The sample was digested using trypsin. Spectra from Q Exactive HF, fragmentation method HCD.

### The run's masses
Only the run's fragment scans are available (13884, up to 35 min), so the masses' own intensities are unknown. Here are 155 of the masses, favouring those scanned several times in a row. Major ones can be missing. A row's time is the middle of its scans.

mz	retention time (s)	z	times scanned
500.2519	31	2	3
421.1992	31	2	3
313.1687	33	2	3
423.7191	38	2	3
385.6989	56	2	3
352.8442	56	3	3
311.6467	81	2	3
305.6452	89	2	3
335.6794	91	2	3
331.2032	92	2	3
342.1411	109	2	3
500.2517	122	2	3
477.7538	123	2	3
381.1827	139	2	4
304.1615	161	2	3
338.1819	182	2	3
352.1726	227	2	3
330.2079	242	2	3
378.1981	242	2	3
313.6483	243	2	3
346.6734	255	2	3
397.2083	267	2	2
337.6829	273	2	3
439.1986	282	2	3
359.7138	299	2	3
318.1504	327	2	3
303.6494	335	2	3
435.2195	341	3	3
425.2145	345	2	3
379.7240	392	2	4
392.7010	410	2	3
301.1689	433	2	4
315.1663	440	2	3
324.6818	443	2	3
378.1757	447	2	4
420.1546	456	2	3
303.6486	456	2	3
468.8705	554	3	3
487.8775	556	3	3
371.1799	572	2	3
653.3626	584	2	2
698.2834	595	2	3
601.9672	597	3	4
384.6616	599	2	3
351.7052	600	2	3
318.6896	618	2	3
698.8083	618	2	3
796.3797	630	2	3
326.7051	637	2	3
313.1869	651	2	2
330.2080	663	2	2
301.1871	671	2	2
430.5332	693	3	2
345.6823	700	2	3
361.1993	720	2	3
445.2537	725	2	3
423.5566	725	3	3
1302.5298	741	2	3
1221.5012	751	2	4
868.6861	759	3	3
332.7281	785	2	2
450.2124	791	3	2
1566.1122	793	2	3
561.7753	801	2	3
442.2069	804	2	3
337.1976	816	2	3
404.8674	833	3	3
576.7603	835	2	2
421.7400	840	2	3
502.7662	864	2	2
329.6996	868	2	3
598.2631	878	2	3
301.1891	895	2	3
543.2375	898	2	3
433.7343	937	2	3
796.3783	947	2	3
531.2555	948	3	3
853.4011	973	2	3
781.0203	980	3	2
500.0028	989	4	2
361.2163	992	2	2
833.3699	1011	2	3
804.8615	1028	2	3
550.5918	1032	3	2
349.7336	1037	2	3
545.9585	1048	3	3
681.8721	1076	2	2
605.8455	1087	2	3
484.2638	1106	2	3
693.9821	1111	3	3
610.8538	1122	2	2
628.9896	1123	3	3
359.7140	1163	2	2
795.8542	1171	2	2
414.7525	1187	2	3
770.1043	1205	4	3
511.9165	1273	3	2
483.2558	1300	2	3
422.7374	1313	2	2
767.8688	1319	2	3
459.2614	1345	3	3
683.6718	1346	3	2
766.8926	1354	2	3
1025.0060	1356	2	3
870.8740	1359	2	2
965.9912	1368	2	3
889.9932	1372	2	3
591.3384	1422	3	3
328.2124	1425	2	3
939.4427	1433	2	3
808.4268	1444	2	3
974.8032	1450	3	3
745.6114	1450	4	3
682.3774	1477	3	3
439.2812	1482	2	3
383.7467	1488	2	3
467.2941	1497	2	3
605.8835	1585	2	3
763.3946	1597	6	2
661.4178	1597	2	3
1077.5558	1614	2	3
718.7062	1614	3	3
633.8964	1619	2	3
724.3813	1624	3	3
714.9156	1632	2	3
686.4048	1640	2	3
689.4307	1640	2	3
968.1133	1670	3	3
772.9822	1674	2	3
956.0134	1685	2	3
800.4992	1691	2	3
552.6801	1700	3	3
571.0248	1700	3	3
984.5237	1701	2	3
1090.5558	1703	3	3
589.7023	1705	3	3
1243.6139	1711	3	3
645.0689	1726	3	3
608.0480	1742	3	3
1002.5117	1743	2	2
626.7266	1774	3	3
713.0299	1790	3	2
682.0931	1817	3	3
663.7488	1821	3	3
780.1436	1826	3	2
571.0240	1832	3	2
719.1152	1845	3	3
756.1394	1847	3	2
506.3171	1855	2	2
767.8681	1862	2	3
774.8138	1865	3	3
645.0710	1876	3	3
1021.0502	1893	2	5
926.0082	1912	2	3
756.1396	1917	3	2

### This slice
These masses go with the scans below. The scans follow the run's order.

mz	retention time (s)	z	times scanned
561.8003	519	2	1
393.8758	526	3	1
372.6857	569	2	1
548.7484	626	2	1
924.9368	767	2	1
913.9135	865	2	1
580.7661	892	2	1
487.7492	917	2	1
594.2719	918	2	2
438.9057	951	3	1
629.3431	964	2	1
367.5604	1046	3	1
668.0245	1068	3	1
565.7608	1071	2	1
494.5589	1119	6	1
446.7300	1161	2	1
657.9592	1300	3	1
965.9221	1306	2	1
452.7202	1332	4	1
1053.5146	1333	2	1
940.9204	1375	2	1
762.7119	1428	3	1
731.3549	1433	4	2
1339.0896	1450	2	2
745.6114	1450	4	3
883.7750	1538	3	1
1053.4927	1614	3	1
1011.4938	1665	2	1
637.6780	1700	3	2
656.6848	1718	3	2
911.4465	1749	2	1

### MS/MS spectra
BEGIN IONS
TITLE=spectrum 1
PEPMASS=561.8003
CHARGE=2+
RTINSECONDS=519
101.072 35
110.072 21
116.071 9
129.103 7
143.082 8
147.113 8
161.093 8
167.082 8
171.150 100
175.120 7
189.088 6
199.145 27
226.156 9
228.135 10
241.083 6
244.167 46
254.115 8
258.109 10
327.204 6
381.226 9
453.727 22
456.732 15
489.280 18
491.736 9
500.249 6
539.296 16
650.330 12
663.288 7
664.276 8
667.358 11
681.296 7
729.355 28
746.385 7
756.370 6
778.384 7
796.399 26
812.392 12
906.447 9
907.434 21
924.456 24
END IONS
Assignment: VVQEQGTHPK, probability 0.99
Interpreted peaks:
171.15,a2
244.17,y2
101.07,imm(Q)
199.15,b2
796.40,y7
924.46,y8
453.73,y8-H2O 2+
907.43,y8-NH3
110.07,imm(H)
539.30,y5
650.33,y6-NH3
667.36,y6
258.11,internal-QE
228.14,internal-VQ
381.23,y3
226.16,y2-H2O
906.45,y8-H2O
147.11,y1
778.38,y7-H2O
129.10,y1-H2O
327.20,b3

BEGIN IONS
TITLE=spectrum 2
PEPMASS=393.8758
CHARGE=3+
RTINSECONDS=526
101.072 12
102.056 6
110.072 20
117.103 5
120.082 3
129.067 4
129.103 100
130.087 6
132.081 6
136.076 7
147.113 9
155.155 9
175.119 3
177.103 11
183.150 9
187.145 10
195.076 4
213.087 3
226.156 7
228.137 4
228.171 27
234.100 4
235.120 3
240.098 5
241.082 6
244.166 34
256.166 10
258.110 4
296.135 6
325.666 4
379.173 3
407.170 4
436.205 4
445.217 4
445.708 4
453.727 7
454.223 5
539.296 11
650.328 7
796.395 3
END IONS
Relative to scan 1, this peptide measures about 57.02 Da heavier. Shared peaks include that scan's y1, y2, y5 and y7. Shifted by that mass: that scan's b2 to 256.17.
Assignment: [+57.0215]-VVQEQGTHPK, probability 0.70 or another sequence or form, probability 0.30
Interpreted peaks:
129.10,a1
244.17,y2
228.17,a2
110.07,imm(H)
101.07,imm(Q)
539.30,y5
256.17,b2
147.11,y1
226.16,y2-H2O
650.33,y6-NH3
453.73,y8-H2O 2+
102.06,imm(E)
296.14,internal-GTH
130.09,y1-NH3
454.22,y8-NH3 2+
240.10,internal-QE-H2O
228.14,internal-VQ
258.11,internal-QE
325.67,y6-NH3 2+
235.12,internal-HP
796.40,y7

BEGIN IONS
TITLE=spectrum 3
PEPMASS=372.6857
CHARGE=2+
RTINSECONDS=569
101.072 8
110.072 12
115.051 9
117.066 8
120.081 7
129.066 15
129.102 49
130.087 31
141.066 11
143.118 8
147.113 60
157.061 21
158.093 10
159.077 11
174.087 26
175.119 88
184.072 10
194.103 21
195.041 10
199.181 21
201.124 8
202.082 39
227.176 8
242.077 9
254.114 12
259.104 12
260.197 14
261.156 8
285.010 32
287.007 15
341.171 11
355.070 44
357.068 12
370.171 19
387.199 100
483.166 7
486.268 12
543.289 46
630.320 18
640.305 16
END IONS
Assignment: [+43.0058]-ASGVPDR, probability 0.90
Interpreted peaks:
387.20,y3
175.12,y1
543.29,y5
202.08,b2
174.09,a2
370.17,y3-NH3
630.32,y6
259.10,b3
486.27,y4
184.07,b2-H2O
158.09,y1-NH3
115.05,b1

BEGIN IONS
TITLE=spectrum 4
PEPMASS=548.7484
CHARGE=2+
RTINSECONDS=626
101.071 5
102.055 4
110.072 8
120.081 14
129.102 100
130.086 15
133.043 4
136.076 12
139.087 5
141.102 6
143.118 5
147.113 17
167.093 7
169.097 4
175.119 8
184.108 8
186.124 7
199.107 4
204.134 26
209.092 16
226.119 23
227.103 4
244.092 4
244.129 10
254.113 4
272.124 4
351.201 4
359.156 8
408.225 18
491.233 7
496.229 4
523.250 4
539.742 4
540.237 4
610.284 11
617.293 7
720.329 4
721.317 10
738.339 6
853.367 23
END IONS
Assignment: DKDQSDGFGK, probability 0.99
Interpreted peaks:
129.10,y1-H2O
204.13,y2
226.12,b2-H2O
853.37,y8
408.23,y4
147.11,y1
130.09,y1-NH3
120.08,imm(F)
610.28,y6
721.32,y7-NH3
244.13,b2
359.16,b3
491.23,y9 2+
186.12,y2-H2O
738.34,y7
101.07,imm(Q)
227.10,b2-NH3
351.20,y3
244.09,internal-DQ
523.25,y5
540.24,prec-NH3 2+
539.74,prec-H2O 2+
720.33,y7-H2O

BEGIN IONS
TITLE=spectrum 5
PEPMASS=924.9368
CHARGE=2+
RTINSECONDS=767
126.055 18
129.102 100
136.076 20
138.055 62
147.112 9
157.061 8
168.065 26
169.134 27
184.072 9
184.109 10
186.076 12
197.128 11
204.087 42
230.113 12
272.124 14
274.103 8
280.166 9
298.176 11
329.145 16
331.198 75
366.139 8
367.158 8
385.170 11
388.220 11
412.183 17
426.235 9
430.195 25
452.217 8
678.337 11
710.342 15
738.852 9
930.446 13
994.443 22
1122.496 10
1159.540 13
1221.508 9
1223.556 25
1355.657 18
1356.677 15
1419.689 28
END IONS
Assignment: [+57.0215]-VDGTPVTQGM[+15.9949]ETTQPSK, probability 0.60 or VD[+57.0215]GTPVTQGM[+15.9949]ETTQPSK, probability 0.10 or another sequence or form, probability 0.30
The peaks do not settle the modification site.
Interpreted peaks, taking the likeliest candidate:
129.10,a1
331.20,y3
1419.69,y13
169.13,internal-PV-CO
1223.56,y11
430.20,b4
994.44,y9
412.18,b4-H2O
329.15,b3
710.34,y13 2+
272.12,b2
930.45,y9-CH4SO
230.11,internal-TQ
298.18,internal-TPV
197.13,internal-PV
280.17,internal-TPV-H2O
426.24,internal-PVTQ
147.11,y1
274.10,internal-DGT

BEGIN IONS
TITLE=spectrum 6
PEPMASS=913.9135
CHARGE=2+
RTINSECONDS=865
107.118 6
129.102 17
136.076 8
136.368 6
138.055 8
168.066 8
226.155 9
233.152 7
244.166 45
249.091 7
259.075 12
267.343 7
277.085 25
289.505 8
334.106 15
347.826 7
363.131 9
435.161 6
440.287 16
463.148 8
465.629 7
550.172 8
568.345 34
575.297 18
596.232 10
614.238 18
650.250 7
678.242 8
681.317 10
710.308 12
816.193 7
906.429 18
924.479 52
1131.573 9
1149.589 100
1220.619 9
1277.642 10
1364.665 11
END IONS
Assignment: M[+15.9949]EGESGAPGAPSGN[+0.9840]GAPVPK, probability 0.95
Interpreted peaks:
1149.59,y13
924.48,y10
244.17,y2
568.35,y6
277.09,b2
614.24,b7-CH4SO
575.30,y13 2+
129.10,y1-H2O
440.29,y4
334.11,b3
259.08,b2-H2O
1364.67,y16
1277.64,y15
1220.62,y14
226.16,y2-H2O
1131.57,y13-H2O
550.17,b5
678.24,b7
463.15,b4
249.09,a2

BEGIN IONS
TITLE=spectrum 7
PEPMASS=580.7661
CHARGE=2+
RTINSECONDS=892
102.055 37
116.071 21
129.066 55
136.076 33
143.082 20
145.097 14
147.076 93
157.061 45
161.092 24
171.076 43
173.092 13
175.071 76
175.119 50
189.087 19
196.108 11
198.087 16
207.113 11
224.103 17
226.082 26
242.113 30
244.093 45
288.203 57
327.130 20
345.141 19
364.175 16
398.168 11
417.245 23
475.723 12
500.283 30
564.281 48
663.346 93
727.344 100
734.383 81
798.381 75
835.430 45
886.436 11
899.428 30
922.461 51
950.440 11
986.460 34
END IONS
Assignment: not identified

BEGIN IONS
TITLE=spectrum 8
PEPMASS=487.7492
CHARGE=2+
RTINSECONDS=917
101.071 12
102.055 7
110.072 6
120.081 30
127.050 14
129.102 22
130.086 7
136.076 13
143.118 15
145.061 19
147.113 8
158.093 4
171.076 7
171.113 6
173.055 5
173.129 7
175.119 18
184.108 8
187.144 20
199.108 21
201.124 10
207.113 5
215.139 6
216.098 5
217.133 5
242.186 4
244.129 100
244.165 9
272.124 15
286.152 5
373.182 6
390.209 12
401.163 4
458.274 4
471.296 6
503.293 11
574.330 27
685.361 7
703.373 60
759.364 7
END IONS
Assignment: [+57.0215]-DVEALSQR, probability 0.80 or D[+57.0215]VEALSQR, probability 0.05
The peaks do not settle the modification site.
Interpreted peaks, taking the likeliest candidate:
244.13,a2
703.37,y6
574.33,y5
145.06,a1
175.12,y1
272.12,b2
390.21,y3
101.07,imm(Q)
503.29,y4
201.12,internal-LS
102.06,imm(E)
173.13,internal-LS-CO
685.36,y6-H2O
373.18,y3-NH3
173.06,b1
286.15,y2-NH3
216.10,internal-SQ
401.16,b3
158.09,y1-NH3

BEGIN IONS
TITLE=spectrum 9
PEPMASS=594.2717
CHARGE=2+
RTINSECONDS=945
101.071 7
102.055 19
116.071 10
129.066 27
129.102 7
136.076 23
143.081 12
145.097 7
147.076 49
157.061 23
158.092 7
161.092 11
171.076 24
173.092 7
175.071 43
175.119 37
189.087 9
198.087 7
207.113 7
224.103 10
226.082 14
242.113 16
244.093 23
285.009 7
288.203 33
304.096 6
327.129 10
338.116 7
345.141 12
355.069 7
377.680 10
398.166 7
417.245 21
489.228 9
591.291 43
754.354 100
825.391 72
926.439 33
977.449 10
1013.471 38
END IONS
Assignment: SSSTAYMD[+57.0215]LR, probability 0.40 or SSSTAYM[+57.0215]DLR, probability 0.30 or another sequence or form, probability 0.30
The peaks do not settle the modification site.
Interpreted peaks, taking the likeliest candidate:
754.35,y5
825.39,y6
147.08,a2
591.29,y4
175.07,b2
1013.47,y8
175.12,y1
288.20,y2
926.44,y7
171.08,internal-ST-H2O
244.09,b3-H2O
136.08,imm(Y)
157.06,b2-H2O
345.14,b4-H2O
161.09,internal-ST-CO
377.68,y5 2+
189.09,internal-ST
145.10,internal-TA-CO
158.09,y1-NH3
173.09,internal-TA
304.10,internal-MD[+57.0215]

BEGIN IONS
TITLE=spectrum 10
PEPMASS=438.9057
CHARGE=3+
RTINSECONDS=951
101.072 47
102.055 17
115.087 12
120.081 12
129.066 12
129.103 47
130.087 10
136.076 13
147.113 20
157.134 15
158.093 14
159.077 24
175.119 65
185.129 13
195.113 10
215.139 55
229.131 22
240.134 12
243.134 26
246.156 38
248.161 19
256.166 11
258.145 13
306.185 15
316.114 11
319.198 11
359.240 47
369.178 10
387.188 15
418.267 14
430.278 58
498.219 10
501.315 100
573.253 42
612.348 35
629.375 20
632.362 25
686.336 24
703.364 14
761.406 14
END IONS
Assignment: KEEE[+57.0215]LQAALAR, probability 0.70 or another sequence or form, probability 0.30
Interpreted peaks:
501.32,y5
175.12,y1
430.28,y4
101.07,imm(Q)
359.24,y3
573.25,b4
246.16,y2
612.35,y6-NH3
686.34,b5
229.13,y2-NH3
629.38,y6
102.06,imm(E)
387.19,b3
157.13,internal-AL-CO
158.09,y1-NH3
185.13,internal-AL
258.15,b2
240.13,b2-H2O
316.11,internal-EE[+57.0215]
256.17,internal-AAL
369.18,b3-H2O

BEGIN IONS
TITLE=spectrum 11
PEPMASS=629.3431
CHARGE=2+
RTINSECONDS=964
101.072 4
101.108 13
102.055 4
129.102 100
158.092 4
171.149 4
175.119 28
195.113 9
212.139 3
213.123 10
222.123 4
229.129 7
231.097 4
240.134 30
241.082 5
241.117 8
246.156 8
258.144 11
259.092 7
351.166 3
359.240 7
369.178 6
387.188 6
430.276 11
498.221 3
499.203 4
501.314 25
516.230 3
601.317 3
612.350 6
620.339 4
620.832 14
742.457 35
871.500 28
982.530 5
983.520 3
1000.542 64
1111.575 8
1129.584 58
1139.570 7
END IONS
Assignment: KEEELQAALAR, probability 0.99
Interpreted peaks:
1000.54,y9
1129.58,y10
742.46,y7
240.13,b2-H2O
871.50,y8
175.12,y1
501.31,y5
620.83,prec-NH3 2+
101.11,a1
258.14,b2
430.28,y4
241.12,b2-NH3
1111.58,y10-H2O
246.16,y2
259.09,internal-EE
359.24,y3
229.13,y2-NH3
369.18,b3-H2O
612.35,y6-NH3
387.19,b3
982.53,y9-H2O
241.08,internal-EE-H2O
102.06,imm(E)
620.34,prec-H2O 2+
158.09,y1-NH3
101.07,imm(Q)
499.20,b4-NH3
231.10,internal-EE-CO
983.52,y9-NH3
516.23,b4
498.22,b4-H2O

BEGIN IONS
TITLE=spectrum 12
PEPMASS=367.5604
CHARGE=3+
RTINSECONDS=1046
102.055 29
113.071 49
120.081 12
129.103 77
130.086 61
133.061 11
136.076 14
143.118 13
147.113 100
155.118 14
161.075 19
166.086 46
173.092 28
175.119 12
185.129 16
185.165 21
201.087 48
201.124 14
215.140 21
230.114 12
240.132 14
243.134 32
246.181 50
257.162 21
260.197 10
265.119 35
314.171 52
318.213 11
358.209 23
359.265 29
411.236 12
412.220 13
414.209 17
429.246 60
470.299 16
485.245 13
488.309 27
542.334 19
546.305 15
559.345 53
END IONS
Assignment: KQTALAELVK, probability 0.99
Interpreted peaks:
147.11,y1
129.10,y1-H2O
130.09,y1-NH3
429.25,b4
559.35,y5
314.17,internal-LAE
246.18,y2
201.09,internal-AE
243.13,internal-EL
359.27,y3
102.06,imm(E)
173.09,internal-TA
488.31,y4
358.21,b3
257.16,b2
215.14,internal-EL-CO
542.33,b5
470.30,y4-H2O
185.13,internal-AL
240.13,b2-NH3
412.22,b4-NH3
120.08,b2-H2O 2+
411.24,b4-H2O
230.11,internal-QT

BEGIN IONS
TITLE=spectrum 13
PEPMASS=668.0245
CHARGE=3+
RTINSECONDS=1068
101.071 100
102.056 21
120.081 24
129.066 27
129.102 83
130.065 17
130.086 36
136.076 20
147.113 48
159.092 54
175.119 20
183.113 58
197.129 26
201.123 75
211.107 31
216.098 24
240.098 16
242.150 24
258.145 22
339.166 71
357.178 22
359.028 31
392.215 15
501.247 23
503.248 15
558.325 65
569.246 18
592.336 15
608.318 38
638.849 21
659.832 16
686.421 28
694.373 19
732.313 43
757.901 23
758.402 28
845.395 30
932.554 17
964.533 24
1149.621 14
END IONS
Assignment: EVQLQQSGAEFVKPGASVK, probability 0.40 or another sequence or form, probability 0.60
Interpreted peaks:
101.07,imm(Q)
129.10,y1-H2O
201.12,a2
339.17,b3-H2O
558.33,y6
147.11,y1
130.09,y1-NH3
211.11,b2-H2O
758.40,y15-H2O 2+ isotope
686.42,y7
129.07,internal-GA
120.08,imm(F)
242.15,internal-QL
216.10,internal-QS
757.90,y15-H2O 2+
258.15,internal-ASV
357.18,b3
102.06,a1
638.85,y13 2+
932.55,y9

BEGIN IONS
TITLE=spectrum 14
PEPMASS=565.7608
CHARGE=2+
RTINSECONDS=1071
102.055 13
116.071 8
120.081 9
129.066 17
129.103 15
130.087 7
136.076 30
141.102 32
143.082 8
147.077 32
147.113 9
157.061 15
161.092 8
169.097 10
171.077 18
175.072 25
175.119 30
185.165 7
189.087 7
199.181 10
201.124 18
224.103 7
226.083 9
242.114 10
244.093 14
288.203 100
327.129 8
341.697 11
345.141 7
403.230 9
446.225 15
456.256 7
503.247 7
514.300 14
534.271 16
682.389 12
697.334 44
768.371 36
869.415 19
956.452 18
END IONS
Assignment: SSSTAYMDLR, probability 0.99
Interpreted peaks:
288.20,y2
697.33,y5
768.37,y6
147.08,a2
175.12,y1
136.08,imm(Y)
175.07,b2
869.42,y7
956.45,y8
171.08,internal-ST-H2O
534.27,y4
157.06,b2-H2O
244.09,b3-H2O
403.23,y3
161.09,internal-ST-CO
345.14,b4-H2O
189.09,internal-ST

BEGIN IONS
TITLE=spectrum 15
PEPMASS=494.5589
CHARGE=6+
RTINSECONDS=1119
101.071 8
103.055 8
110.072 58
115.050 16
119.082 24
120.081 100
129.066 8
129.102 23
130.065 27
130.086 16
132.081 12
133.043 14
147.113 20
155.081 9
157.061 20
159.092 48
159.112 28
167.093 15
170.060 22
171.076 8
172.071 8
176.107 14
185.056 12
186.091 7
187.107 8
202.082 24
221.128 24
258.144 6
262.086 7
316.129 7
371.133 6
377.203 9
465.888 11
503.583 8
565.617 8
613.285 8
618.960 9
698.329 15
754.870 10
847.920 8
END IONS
Assignment: SNWEAGNTFTC[+57.0215]SVLHEGLHNH[+57.0215]HTEK, probability 0.10 or SNWEAGNTFTC[+57.0215]SVLHEGLHNHH[+57.0215]TEK, probability 0.10 or SNWEAGNTFTC[+57.0215]SVLHEGLH[+57.0215]NHHTEK, probability 0.10 or SNWEAGNTFTC[+57.0215]SVLH[+57.0215]EGLHNHHTEK, probability 0.05 or another sequence or form, probability 0.65
The peaks do not settle the modification site.
Interpreted peaks, taking the likeliest candidate:
120.08,imm(F)
110.07,imm(H)
159.09,imm(W)
159.11,internal-SV-CO
202.08,b2
129.10,y1-H2O
147.11,y1
130.09,y1-NH3
698.33,y11 2+
133.04,imm(C(cam))
185.06,b2-NH3
465.89,y11 3+
754.87,y12 2+
377.20,y3
618.96,y15 3+
503.58,y12 3+
101.07,internal-AG-CO
847.92,y14 2+
565.62,y14 3+
187.11,internal-SV
129.07,internal-AG
172.07,internal-GN
262.09,internal-TC[+57.0215]
316.13,internal-WE
258.14,y2-H2O
371.13,b3-NH3

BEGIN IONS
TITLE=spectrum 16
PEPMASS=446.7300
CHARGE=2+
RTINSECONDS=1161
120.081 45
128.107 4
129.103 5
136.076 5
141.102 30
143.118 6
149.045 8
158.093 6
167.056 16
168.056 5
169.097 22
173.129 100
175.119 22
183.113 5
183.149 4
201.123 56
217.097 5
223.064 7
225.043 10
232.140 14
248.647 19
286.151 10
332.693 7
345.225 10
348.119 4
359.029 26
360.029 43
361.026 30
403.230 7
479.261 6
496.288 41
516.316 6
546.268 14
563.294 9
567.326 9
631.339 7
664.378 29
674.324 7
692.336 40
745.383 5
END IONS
Assignment: SLEW[+31.9898]IGR, probability 0.90
Interpreted peaks:
173.13,a2
201.12,b2
692.34,y5
175.12,y1
546.27,y4-NH3
232.14,y2
345.23,y3
563.29,y4
674.32,y5-H2O
158.09,y1-NH3
183.11,b2-H2O
348.12,internal-EW[+31.9898]

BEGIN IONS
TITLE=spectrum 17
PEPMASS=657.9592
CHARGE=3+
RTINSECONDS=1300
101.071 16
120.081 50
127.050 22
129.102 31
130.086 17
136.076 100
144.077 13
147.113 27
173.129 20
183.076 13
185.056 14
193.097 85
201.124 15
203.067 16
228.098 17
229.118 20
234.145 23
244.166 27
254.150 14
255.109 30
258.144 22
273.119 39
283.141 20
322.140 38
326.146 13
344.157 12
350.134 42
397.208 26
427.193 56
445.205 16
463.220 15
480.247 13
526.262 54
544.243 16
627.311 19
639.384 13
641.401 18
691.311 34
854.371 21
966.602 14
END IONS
Assignment: [+57.0215]-NTATVLDSDGSYFM[+15.9949]YSK, probability 0.75 or another sequence or form, probability 0.25
Interpreted peaks:
136.08,imm(Y)
427.19,b4-H2O
526.26,b5-H2O
120.08,imm(F)
273.12,b2
691.31,y5
129.10,y1-H2O
255.11,b2-H2O
147.11,y1
397.21,y3
234.15,y2
854.37,y6
173.13,internal-TV-CO
229.12,internal-LD
627.31,y5-CH4SO
130.09,y1-NH3
544.24,y4
445.21,b4
203.07,internal-DS
201.12,internal-TV
185.06,internal-DS-H2O
326.15,b3-H2O
144.08,a1
480.25,y4-CH4SO
344.16,b3

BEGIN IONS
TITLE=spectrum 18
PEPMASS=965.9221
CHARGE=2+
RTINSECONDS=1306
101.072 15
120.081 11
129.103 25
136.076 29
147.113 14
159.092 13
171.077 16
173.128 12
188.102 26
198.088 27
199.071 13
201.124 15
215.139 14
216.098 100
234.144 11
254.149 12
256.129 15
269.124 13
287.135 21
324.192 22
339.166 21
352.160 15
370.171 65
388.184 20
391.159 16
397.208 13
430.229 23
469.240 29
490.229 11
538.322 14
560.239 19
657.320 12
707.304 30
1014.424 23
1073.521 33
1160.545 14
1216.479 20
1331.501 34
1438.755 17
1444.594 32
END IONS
Assignment: NTATVLDSDGSYFM[+31.9898]YSK, probability 0.90
Interpreted peaks:
216.10,b2
370.17,b4-H2O
1331.50,y11
1444.59,y12
707.30,y5
469.24,b5-H2O
136.08,imm(Y)
198.09,b2-H2O
188.10,a2
129.10,y1-H2O
1014.42,y8
287.14,b3
388.18,b4
1216.48,y10
560.24,y4
201.12,internal-TV
147.11,y1
269.12,b3-H2O
199.07,b2-NH3
397.21,y3
173.13,internal-TV-CO
234.14,y2
120.08,imm(F)

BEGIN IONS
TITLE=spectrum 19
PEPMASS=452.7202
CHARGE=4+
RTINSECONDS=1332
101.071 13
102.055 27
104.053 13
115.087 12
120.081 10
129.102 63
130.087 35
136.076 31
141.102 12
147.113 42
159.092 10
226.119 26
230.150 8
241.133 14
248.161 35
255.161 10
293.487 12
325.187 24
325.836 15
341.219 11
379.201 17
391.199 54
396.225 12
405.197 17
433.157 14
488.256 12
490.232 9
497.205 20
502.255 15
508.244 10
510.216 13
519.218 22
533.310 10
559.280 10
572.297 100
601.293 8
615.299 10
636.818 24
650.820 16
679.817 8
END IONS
Assignment: APQVYVLPPPAEEMTK + a calcium ion in place of two protons (+37.947 Da) (site open), probability 0.40 or another sequence or form, probability 0.60
Interpreted peaks:
129.10,y1-H2O
391.20,internal-QVY
147.11,y1
248.16,y2
130.09,y1-NH3
136.08,imm(Y)
102.06,imm(E)
325.19,internal-PQV
519.22,y9 2+
379.20,y3
510.22,y9-H2O 2+
104.05,imm(M)
101.07,imm(Q)
141.10,a2
396.23,b4
508.24,y4
490.23,y4-H2O
230.15,y2-H2O

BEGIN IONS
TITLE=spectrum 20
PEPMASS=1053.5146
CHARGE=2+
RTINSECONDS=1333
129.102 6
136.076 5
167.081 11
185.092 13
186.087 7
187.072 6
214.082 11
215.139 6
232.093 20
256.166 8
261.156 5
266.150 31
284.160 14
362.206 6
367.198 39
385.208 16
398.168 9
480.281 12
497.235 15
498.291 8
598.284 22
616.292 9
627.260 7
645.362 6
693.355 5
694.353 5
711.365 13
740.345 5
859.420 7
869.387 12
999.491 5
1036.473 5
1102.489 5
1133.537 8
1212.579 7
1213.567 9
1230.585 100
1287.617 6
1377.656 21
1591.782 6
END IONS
Assignment: [+57.0215]-SSPSVTLFPPSSEELETNK, probability 0.70 or another sequence or form, probability 0.30
Interpreted peaks:
1230.59,y11
266.15,internal-PSV-H2O
598.28,b6-H2O
1377.66,y12
232.09,b2
385.21,internal-PSVT
497.24,b5-H2O
284.16,internal-PSV
185.09,internal-SP
711.37,b7-H2O
167.08,internal-SP-H2O
214.08,b2-H2O
398.17,b4-H2O
1213.57,y11-NH3
616.29,b6
498.29,internal-PSVTL
1133.54,y10
627.26,internal-PPSSEE
1212.58,y11-H2O
645.36,internal-PSVTLF
215.14,internal-TL
1591.78,y14
129.10,y1-H2O
362.21,y3
261.16,y2
1036.47,y9

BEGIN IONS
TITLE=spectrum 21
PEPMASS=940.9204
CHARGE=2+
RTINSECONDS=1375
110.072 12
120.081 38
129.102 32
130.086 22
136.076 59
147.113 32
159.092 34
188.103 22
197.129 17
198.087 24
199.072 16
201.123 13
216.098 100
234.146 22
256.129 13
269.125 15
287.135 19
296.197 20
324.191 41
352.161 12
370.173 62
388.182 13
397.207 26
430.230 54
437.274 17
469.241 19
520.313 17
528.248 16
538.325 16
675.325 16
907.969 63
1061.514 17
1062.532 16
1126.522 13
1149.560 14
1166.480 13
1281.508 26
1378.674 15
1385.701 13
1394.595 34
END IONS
Compared with scan 18, the neutral mass is about 50.00 Da lighter. Shared peaks include scan 18's b2, b3, b4, y1, y2 and y3. Shifted by that mass: scan 18's y10 to 1166.48, y11 to 1281.51, y12 to 1394.60.
Assignment: NTATVLDSD[-18.0106]GSYFMYSK, probability 0.50 or NTATVLDSDGS[-18.0106]YFMYSK, probability 0.15 or NTATVLDS[-18.0106]DGSYFMYSK, probability 0.15 or another sequence or form, probability 0.20
The peaks do not settle the modification site.
Interpreted peaks, taking the likeliest candidate:
216.10,b2
370.17,b4-H2O
136.08,imm(Y)
120.08,imm(F)
1394.60,y12
129.10,y1-H2O
147.11,y1
1281.51,y11
397.21,y3
198.09,b2-H2O
188.10,a2
130.09,y1-NH3
234.15,y2
469.24,b5-H2O
287.14,b3
199.07,b2-NH3
528.25,y4
269.13,b3-H2O
201.12,internal-TV
388.18,b4
1166.48,y10

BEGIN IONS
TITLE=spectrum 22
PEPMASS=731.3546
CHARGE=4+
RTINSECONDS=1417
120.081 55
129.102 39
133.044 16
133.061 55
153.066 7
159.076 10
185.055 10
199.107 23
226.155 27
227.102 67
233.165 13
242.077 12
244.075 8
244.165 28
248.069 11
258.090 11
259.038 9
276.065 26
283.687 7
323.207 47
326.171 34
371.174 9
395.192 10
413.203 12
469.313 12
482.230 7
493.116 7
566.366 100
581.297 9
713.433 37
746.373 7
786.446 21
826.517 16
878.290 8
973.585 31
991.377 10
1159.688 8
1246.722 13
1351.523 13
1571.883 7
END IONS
Assignment: DC[+57.0215]GC[+57.0215]KPC[+57.0215]IC[+57.0215]TVPEVSSVFIFPPKPK, probability 0.99
Interpreted peaks:
566.37,y5
227.10,internal-PE
120.08,imm(F)
323.21,internal-PPK
129.10,y1-H2O
713.43,y6
326.17,internal-VPE
973.59,y8
244.17,y2
226.16,y2-H2O
276.07,b2
199.11,internal-PE-CO
786.45,y14 2+
133.04,imm(C(cam))
826.52,y7
1246.72,y11
1351.52,b11
469.31,y4
413.20,internal-PEVS
248.07,a2
258.09,internal-PC[+57.0215]
991.38,b8
371.17,internal-PC[+57.0215]I
878.29,b7
1159.69,y10
1571.88,y14
283.69,y5 2+
493.12,b4

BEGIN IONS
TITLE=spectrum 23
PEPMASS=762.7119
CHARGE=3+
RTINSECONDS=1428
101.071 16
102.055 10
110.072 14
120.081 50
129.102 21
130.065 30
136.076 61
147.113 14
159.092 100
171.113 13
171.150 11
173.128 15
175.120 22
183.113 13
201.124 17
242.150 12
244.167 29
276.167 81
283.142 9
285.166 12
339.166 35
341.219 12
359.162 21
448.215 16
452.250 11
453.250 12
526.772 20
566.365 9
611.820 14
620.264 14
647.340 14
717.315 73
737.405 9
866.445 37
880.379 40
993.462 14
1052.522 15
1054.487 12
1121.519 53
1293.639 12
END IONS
Assignment: QRPGQGLEWIGAIYPGDGDTR, probability 0.99
Interpreted peaks:
159.09,imm(W)
276.17,y2
717.32,y7
136.08,imm(Y)
1121.52,y11
880.38,y8
866.45,b8
175.12,y1
359.16,y7 2+
526.77,b9 2+
101.07,a1
448.22,y4
1052.52,b9
611.82,b11 2+
647.34,b12 2+
993.46,y9
620.26,y6
171.11,internal-GL
285.17,b2
242.15,internal-IGA
102.06,imm(E)
283.14,internal-PGQ
737.41,b7

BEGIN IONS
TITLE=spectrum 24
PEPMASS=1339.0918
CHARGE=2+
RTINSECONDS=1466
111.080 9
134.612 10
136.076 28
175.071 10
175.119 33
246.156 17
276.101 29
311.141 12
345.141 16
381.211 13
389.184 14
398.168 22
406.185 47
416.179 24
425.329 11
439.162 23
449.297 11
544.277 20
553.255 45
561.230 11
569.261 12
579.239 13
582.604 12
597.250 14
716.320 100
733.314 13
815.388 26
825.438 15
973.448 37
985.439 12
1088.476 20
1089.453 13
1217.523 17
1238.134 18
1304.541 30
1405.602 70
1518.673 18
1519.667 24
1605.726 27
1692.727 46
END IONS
Assignment: SSSTAYM[+15.9949]QLSSLTSEDSAVYFC[+57.0215]AR, probability 0.99
Interpreted peaks:
716.32,y5
1405.60,y12
406.19,y3
1692.73,y15
553.26,y4
973.45,y8
175.12,y1
1304.54,y11
276.10,internal-M[+15.9949]Q
136.08,imm(Y)
1605.73,y14
815.39,y6
1519.67,y13 isotope
416.18,b5-H2O
439.16,internal-YM[+15.9949]Q
1088.48,y9
1518.67,y13
246.16,y2
1217.52,y10
345.14,b4-H2O
389.18,internal-M[+15.9949]QL
597.25,b6
579.24,b6-H2O
985.44,b9
175.07,b2

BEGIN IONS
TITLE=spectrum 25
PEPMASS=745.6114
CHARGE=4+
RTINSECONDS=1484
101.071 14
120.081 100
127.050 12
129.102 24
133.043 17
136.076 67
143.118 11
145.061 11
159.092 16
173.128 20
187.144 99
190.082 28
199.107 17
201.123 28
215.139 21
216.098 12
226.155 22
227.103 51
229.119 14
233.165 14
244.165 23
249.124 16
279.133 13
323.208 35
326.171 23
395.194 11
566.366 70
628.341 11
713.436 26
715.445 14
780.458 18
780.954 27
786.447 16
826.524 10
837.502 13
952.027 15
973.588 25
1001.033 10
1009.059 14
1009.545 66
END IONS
Assignment: [+57.0215]-DC[+57.0215]GC[+57.0215]KPC[+57.0215]IC[+57.0215]TVPEVSSVFIFPPKPK, probability 0.25 or D[+57.0215]C[+57.0215]GC[+57.0215]KPC[+57.0215]IC[+57.0215]TVPEVSSVFIFPPKPK, probability 0.05 or DC[+57.0215]GC[+57.0215]K[+57.0215]PC[+57.0215]IC[+57.0215]TVPEVSSVFIFPPKPK, probability 0.05 or another sequence or form, probability 0.65
The peaks do not settle the modification site.
Interpreted peaks, taking the likeliest candidate:
120.08,imm(F)
566.37,y5
323.21,internal-PPK
713.44,y6
973.59,y8
129.10,y1-H2O
326.17,internal-VPE
244.17,y2
226.16,y2-H2O
133.04,imm(C(cam))
786.45,y14 2+
145.06,a1
826.52,y7

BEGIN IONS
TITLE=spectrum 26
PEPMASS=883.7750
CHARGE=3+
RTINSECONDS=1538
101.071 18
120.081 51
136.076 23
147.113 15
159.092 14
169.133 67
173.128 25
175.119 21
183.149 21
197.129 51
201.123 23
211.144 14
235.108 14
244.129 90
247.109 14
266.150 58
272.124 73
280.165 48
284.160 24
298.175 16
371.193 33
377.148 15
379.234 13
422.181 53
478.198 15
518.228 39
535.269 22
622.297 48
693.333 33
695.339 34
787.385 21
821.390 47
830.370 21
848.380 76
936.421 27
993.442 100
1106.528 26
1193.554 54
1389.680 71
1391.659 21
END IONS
Assignment: SDAVM[+15.9949]TQTPLSLPVSLGDQASISC[+57.0215]R, probability 0.90
Interpreted peaks:
993.44,y9
1389.68,y13
266.15,internal-PVS-H2O
1193.55,y11
422.18,y3
622.30,y5
280.17,internal-PLS-H2O
821.39,y7
695.34,y13 2+
693.33,y6
936.42,y8
1106.53,y10
284.16,internal-PVS
535.27,y4
175.12,y1
101.07,imm(Q)
298.18,internal-PLS
377.15,internal-M[+15.9949]TQ
478.20,internal-M[+15.9949]TQT

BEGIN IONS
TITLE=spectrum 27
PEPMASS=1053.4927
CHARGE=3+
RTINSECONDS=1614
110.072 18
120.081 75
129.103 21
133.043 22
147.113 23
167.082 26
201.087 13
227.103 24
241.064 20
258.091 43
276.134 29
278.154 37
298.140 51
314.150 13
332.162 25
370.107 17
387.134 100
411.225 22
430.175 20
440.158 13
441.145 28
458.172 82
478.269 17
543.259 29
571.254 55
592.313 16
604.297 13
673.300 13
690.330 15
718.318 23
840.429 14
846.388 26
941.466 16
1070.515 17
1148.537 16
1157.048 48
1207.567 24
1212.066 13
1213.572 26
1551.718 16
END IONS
Assignment: C[+57.0215]PEALFQPSFLGMESSGIHETTFNSIMK, probability 0.99
Interpreted peaks:
387.13,b3
458.17,b4
120.08,imm(F)
571.25,b5
298.14,internal-PEA
1157.05,y21 2+
258.09,b2
278.15,y2
276.13,internal-FQ
543.26,a5
846.39,b7
332.16,internal-PSF
1207.57,y10
227.10,internal-PE
147.11,y1
718.32,b6
411.23,internal-PEAL
133.04,a1
129.10,y1-H2O
430.18,a4
110.07,imm(H)
478.27,y4
1070.52,y9
941.47,y8
592.31,y5
1148.54,y21-NH3 2+
690.33,a6
840.43,y7
1212.07,y22-H2O 2+
201.09,internal-EA
604.30,y10 2+
440.16,b4-H2O
314.15,internal-PSF-H2O

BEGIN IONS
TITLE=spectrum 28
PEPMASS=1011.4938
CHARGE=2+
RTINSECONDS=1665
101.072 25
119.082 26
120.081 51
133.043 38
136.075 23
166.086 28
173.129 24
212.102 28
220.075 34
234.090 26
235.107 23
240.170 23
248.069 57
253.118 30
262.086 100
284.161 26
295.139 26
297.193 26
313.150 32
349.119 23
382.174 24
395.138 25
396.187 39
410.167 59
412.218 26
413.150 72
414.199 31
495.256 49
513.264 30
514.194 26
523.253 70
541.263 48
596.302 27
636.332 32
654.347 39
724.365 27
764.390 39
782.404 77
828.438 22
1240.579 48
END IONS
Assignment: ESGPGILQPSQTLSLTC[+57.0215]SF, probability 0.90
Interpreted peaks:
262.09,internal-TC[+57.0215]
782.40,b8
413.15,y3
523.25,b6-H2O
410.17,b5-H2O
248.07,internal-C[+57.0215]S
120.08,imm(F)
1240.58,y11
541.26,b6
654.35,b7
764.39,b8-H2O
133.04,imm(C(cam))
220.08,internal-C[+57.0215]S-CO
313.15,internal-QPS
636.33,b7-H2O
414.20,internal-PSQT
513.26,a6
253.12,y2
166.09,y1
212.10,internal-GPG
234.09,internal-TC[+57.0215]-CO
514.19,y4
295.14,internal-QPS-H2O
395.14,y3-H2O
101.07,imm(Q)
349.12,internal-TC[+57.0215]S
235.11,y2-H2O

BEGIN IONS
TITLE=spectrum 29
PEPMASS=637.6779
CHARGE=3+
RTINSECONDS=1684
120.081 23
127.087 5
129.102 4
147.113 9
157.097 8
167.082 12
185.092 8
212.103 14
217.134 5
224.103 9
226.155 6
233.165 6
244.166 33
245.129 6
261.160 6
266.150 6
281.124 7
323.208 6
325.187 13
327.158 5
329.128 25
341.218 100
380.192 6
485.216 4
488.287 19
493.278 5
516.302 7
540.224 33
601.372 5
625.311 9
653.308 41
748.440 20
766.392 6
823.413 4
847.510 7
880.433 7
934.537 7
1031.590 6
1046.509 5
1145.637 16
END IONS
Assignment: C[+57.0215]PAPNLLGGPSVFIFPPK, probability 0.99
Interpreted peaks:
341.22,y3
653.31,b6
244.17,y2
540.22,b5
329.13,b3
120.08,imm(F)
748.44,y6
488.29,y4
1145.64,y11
212.10,internal-PN
325.19,internal-PNL
167.08,internal-PS-H2O
625.31,a6
147.11,y1
185.09,internal-PS
157.10,internal-PS-CO
847.51,y7
934.54,y8
880.43,b9
516.30,y9 2+
233.17,internal-FI-CO
1031.59,y9
380.19,internal-PAPN
766.39,b7
323.21,y3-H2O
266.15,internal-PAP
245.13,internal-FP
261.16,internal-FI
226.16,y2-H2O
601.37,y5
493.28,internal-PAPNL
217.13,internal-FP-CO
1046.51,b11-H2O
129.10,y1-H2O
823.41,b8

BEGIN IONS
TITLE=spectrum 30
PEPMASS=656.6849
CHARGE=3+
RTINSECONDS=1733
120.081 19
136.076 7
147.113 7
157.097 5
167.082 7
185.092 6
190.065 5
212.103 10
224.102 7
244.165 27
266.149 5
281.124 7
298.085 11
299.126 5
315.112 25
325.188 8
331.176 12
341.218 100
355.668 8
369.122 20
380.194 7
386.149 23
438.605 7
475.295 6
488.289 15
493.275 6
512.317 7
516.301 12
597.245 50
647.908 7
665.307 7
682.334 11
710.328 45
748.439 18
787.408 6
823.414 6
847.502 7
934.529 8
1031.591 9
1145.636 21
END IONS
Relative to scan 29, the neutral mass is about 57.02 Da heavier. Recurring here: that scan's y2, y3, y4, y6, y7, y9, y9 2+ and y11. Moved by the same mass: that scan's b3 to 386.15, b5 to 597.25, b6 to 710.33, b7 to 823.41.
Assignment: [+57.0215]-C[+57.0215]PAPNLLGGPSVFIFPPK, probability 0.70 or another sequence or form, probability 0.30
Interpreted peaks:
341.22,y3
597.25,b5
710.33,b6
244.17,y2
315.11,b2
386.15,b3
1145.64,y11
120.08,imm(F)
748.44,y6
488.29,y4
516.30,y9 2+
682.33,a6
212.10,internal-PN
1031.59,y9
325.19,internal-PNL
380.19,internal-PAPN
847.50,y7
147.11,y1
167.08,internal-PS-H2O
185.09,internal-PS
493.28,internal-PAPNL
823.41,b7
157.10,internal-PS-CO
266.15,internal-PAP
190.07,a1

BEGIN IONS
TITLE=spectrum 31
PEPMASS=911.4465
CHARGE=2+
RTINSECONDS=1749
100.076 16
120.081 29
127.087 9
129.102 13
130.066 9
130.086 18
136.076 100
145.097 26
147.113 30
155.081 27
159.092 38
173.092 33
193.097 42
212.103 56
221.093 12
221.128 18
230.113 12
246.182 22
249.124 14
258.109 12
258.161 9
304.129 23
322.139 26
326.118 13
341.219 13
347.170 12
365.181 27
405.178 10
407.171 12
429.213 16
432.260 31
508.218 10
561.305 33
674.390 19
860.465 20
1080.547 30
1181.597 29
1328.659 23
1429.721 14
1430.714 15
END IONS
Assignment: ATGYTFTGYWIEWVK, probability 0.99
Interpreted peaks:
136.08,imm(Y)
212.10,b3-H2O
193.10,internal-GY-CO
159.09,imm(W)
561.31,y4
173.09,b2
432.26,y3
1080.55,y8
147.11,y1
120.08,imm(F)
1181.60,y9
155.08,b2-H2O
145.10,a2
322.14,internal-TGY
304.13,internal-TGY-H2O
1328.66,y10
246.18,y2
860.47,y6
674.39,y5
130.09,y1-NH3
221.13,internal-TF-CO
429.21,internal-WIE
1430.71,y11 isotope
249.12,internal-TF
1429.72,y11
129.10,y1-H2O
230.11,b3
407.17,internal-GYW
221.09,internal-GY
508.22,internal-TGYW

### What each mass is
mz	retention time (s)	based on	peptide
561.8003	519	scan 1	VVQEQGTHPK
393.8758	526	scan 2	[+57.0215]-VVQEQGTHPK (uncertain)
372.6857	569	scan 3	[+43.0058]-ASGVPDR
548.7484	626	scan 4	DKDQSDGFGK
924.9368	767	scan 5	[+57.0215]-VDGTPVTQGM[+15.9949]ETTQPSK (uncertain)
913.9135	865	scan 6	M[+15.9949]EGESGAPGAPSGN[+0.9840]GAPVPK
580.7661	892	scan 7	unknown
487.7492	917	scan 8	[+57.0215]-DVEALSQR (site uncertain)
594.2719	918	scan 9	SSSTAYMD[+57.0215]LR (only a guess)
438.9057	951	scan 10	KEEE[+57.0215]LQAALAR (uncertain)
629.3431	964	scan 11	KEEELQAALAR
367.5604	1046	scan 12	KQTALAELVK
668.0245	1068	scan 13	EVQLQQSGAEFVKPGASVK (only a guess)
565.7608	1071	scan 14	SSSTAYMDLR
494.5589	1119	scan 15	SNWEAGNTFTC[+57.0215]SVLHEGLHNH[+57.0215]HTEK (only a guess)
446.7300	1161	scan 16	SLEW[+31.9898]IGR
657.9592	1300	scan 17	[+57.0215]-NTATVLDSDGSYFM[+15.9949]YSK (uncertain)
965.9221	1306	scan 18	NTATVLDSDGSYFM[+31.9898]YSK
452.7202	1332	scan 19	APQVYVLPPPAEEMTK with a calcium ion in place of two protons (+37.947 Da); the site is not settled (only a guess)
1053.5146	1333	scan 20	[+57.0215]-SSPSVTLFPPSSEELETNK (uncertain)
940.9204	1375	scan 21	NTATVLDSD[-18.0106]GSYFMYSK (site uncertain)
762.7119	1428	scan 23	QRPGQGLEWIGAIYPGDGDTR
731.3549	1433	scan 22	DC[+57.0215]GC[+57.0215]KPC[+57.0215]IC[+57.0215]TVPEVSSVFIFPPKPK
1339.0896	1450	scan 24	SSSTAYM[+15.9949]QLSSLTSEDSAVYFC[+57.0215]AR
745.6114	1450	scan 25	[+57.0215]-DC[+57.0215]GC[+57.0215]KPC[+57.0215]IC[+57.0215]TVPEVSSVFIFPPKPK (only a guess)
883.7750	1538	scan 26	SDAVM[+15.9949]TQTPLSLPVSLGDQASISC[+57.0215]R
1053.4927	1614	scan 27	C[+57.0215]PEALFQPSFLGMESSGIHETTFNSIMK
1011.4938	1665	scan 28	ESGPGILQPSQTLSLTC[+57.0215]SF
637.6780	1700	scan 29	C[+57.0215]PAPNLLGGPSVFIFPPK
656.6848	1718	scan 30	[+57.0215]-C[+57.0215]PAPNLLGGPSVFIFPPK (uncertain)
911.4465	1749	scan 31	ATGYTFTGYWIEWVK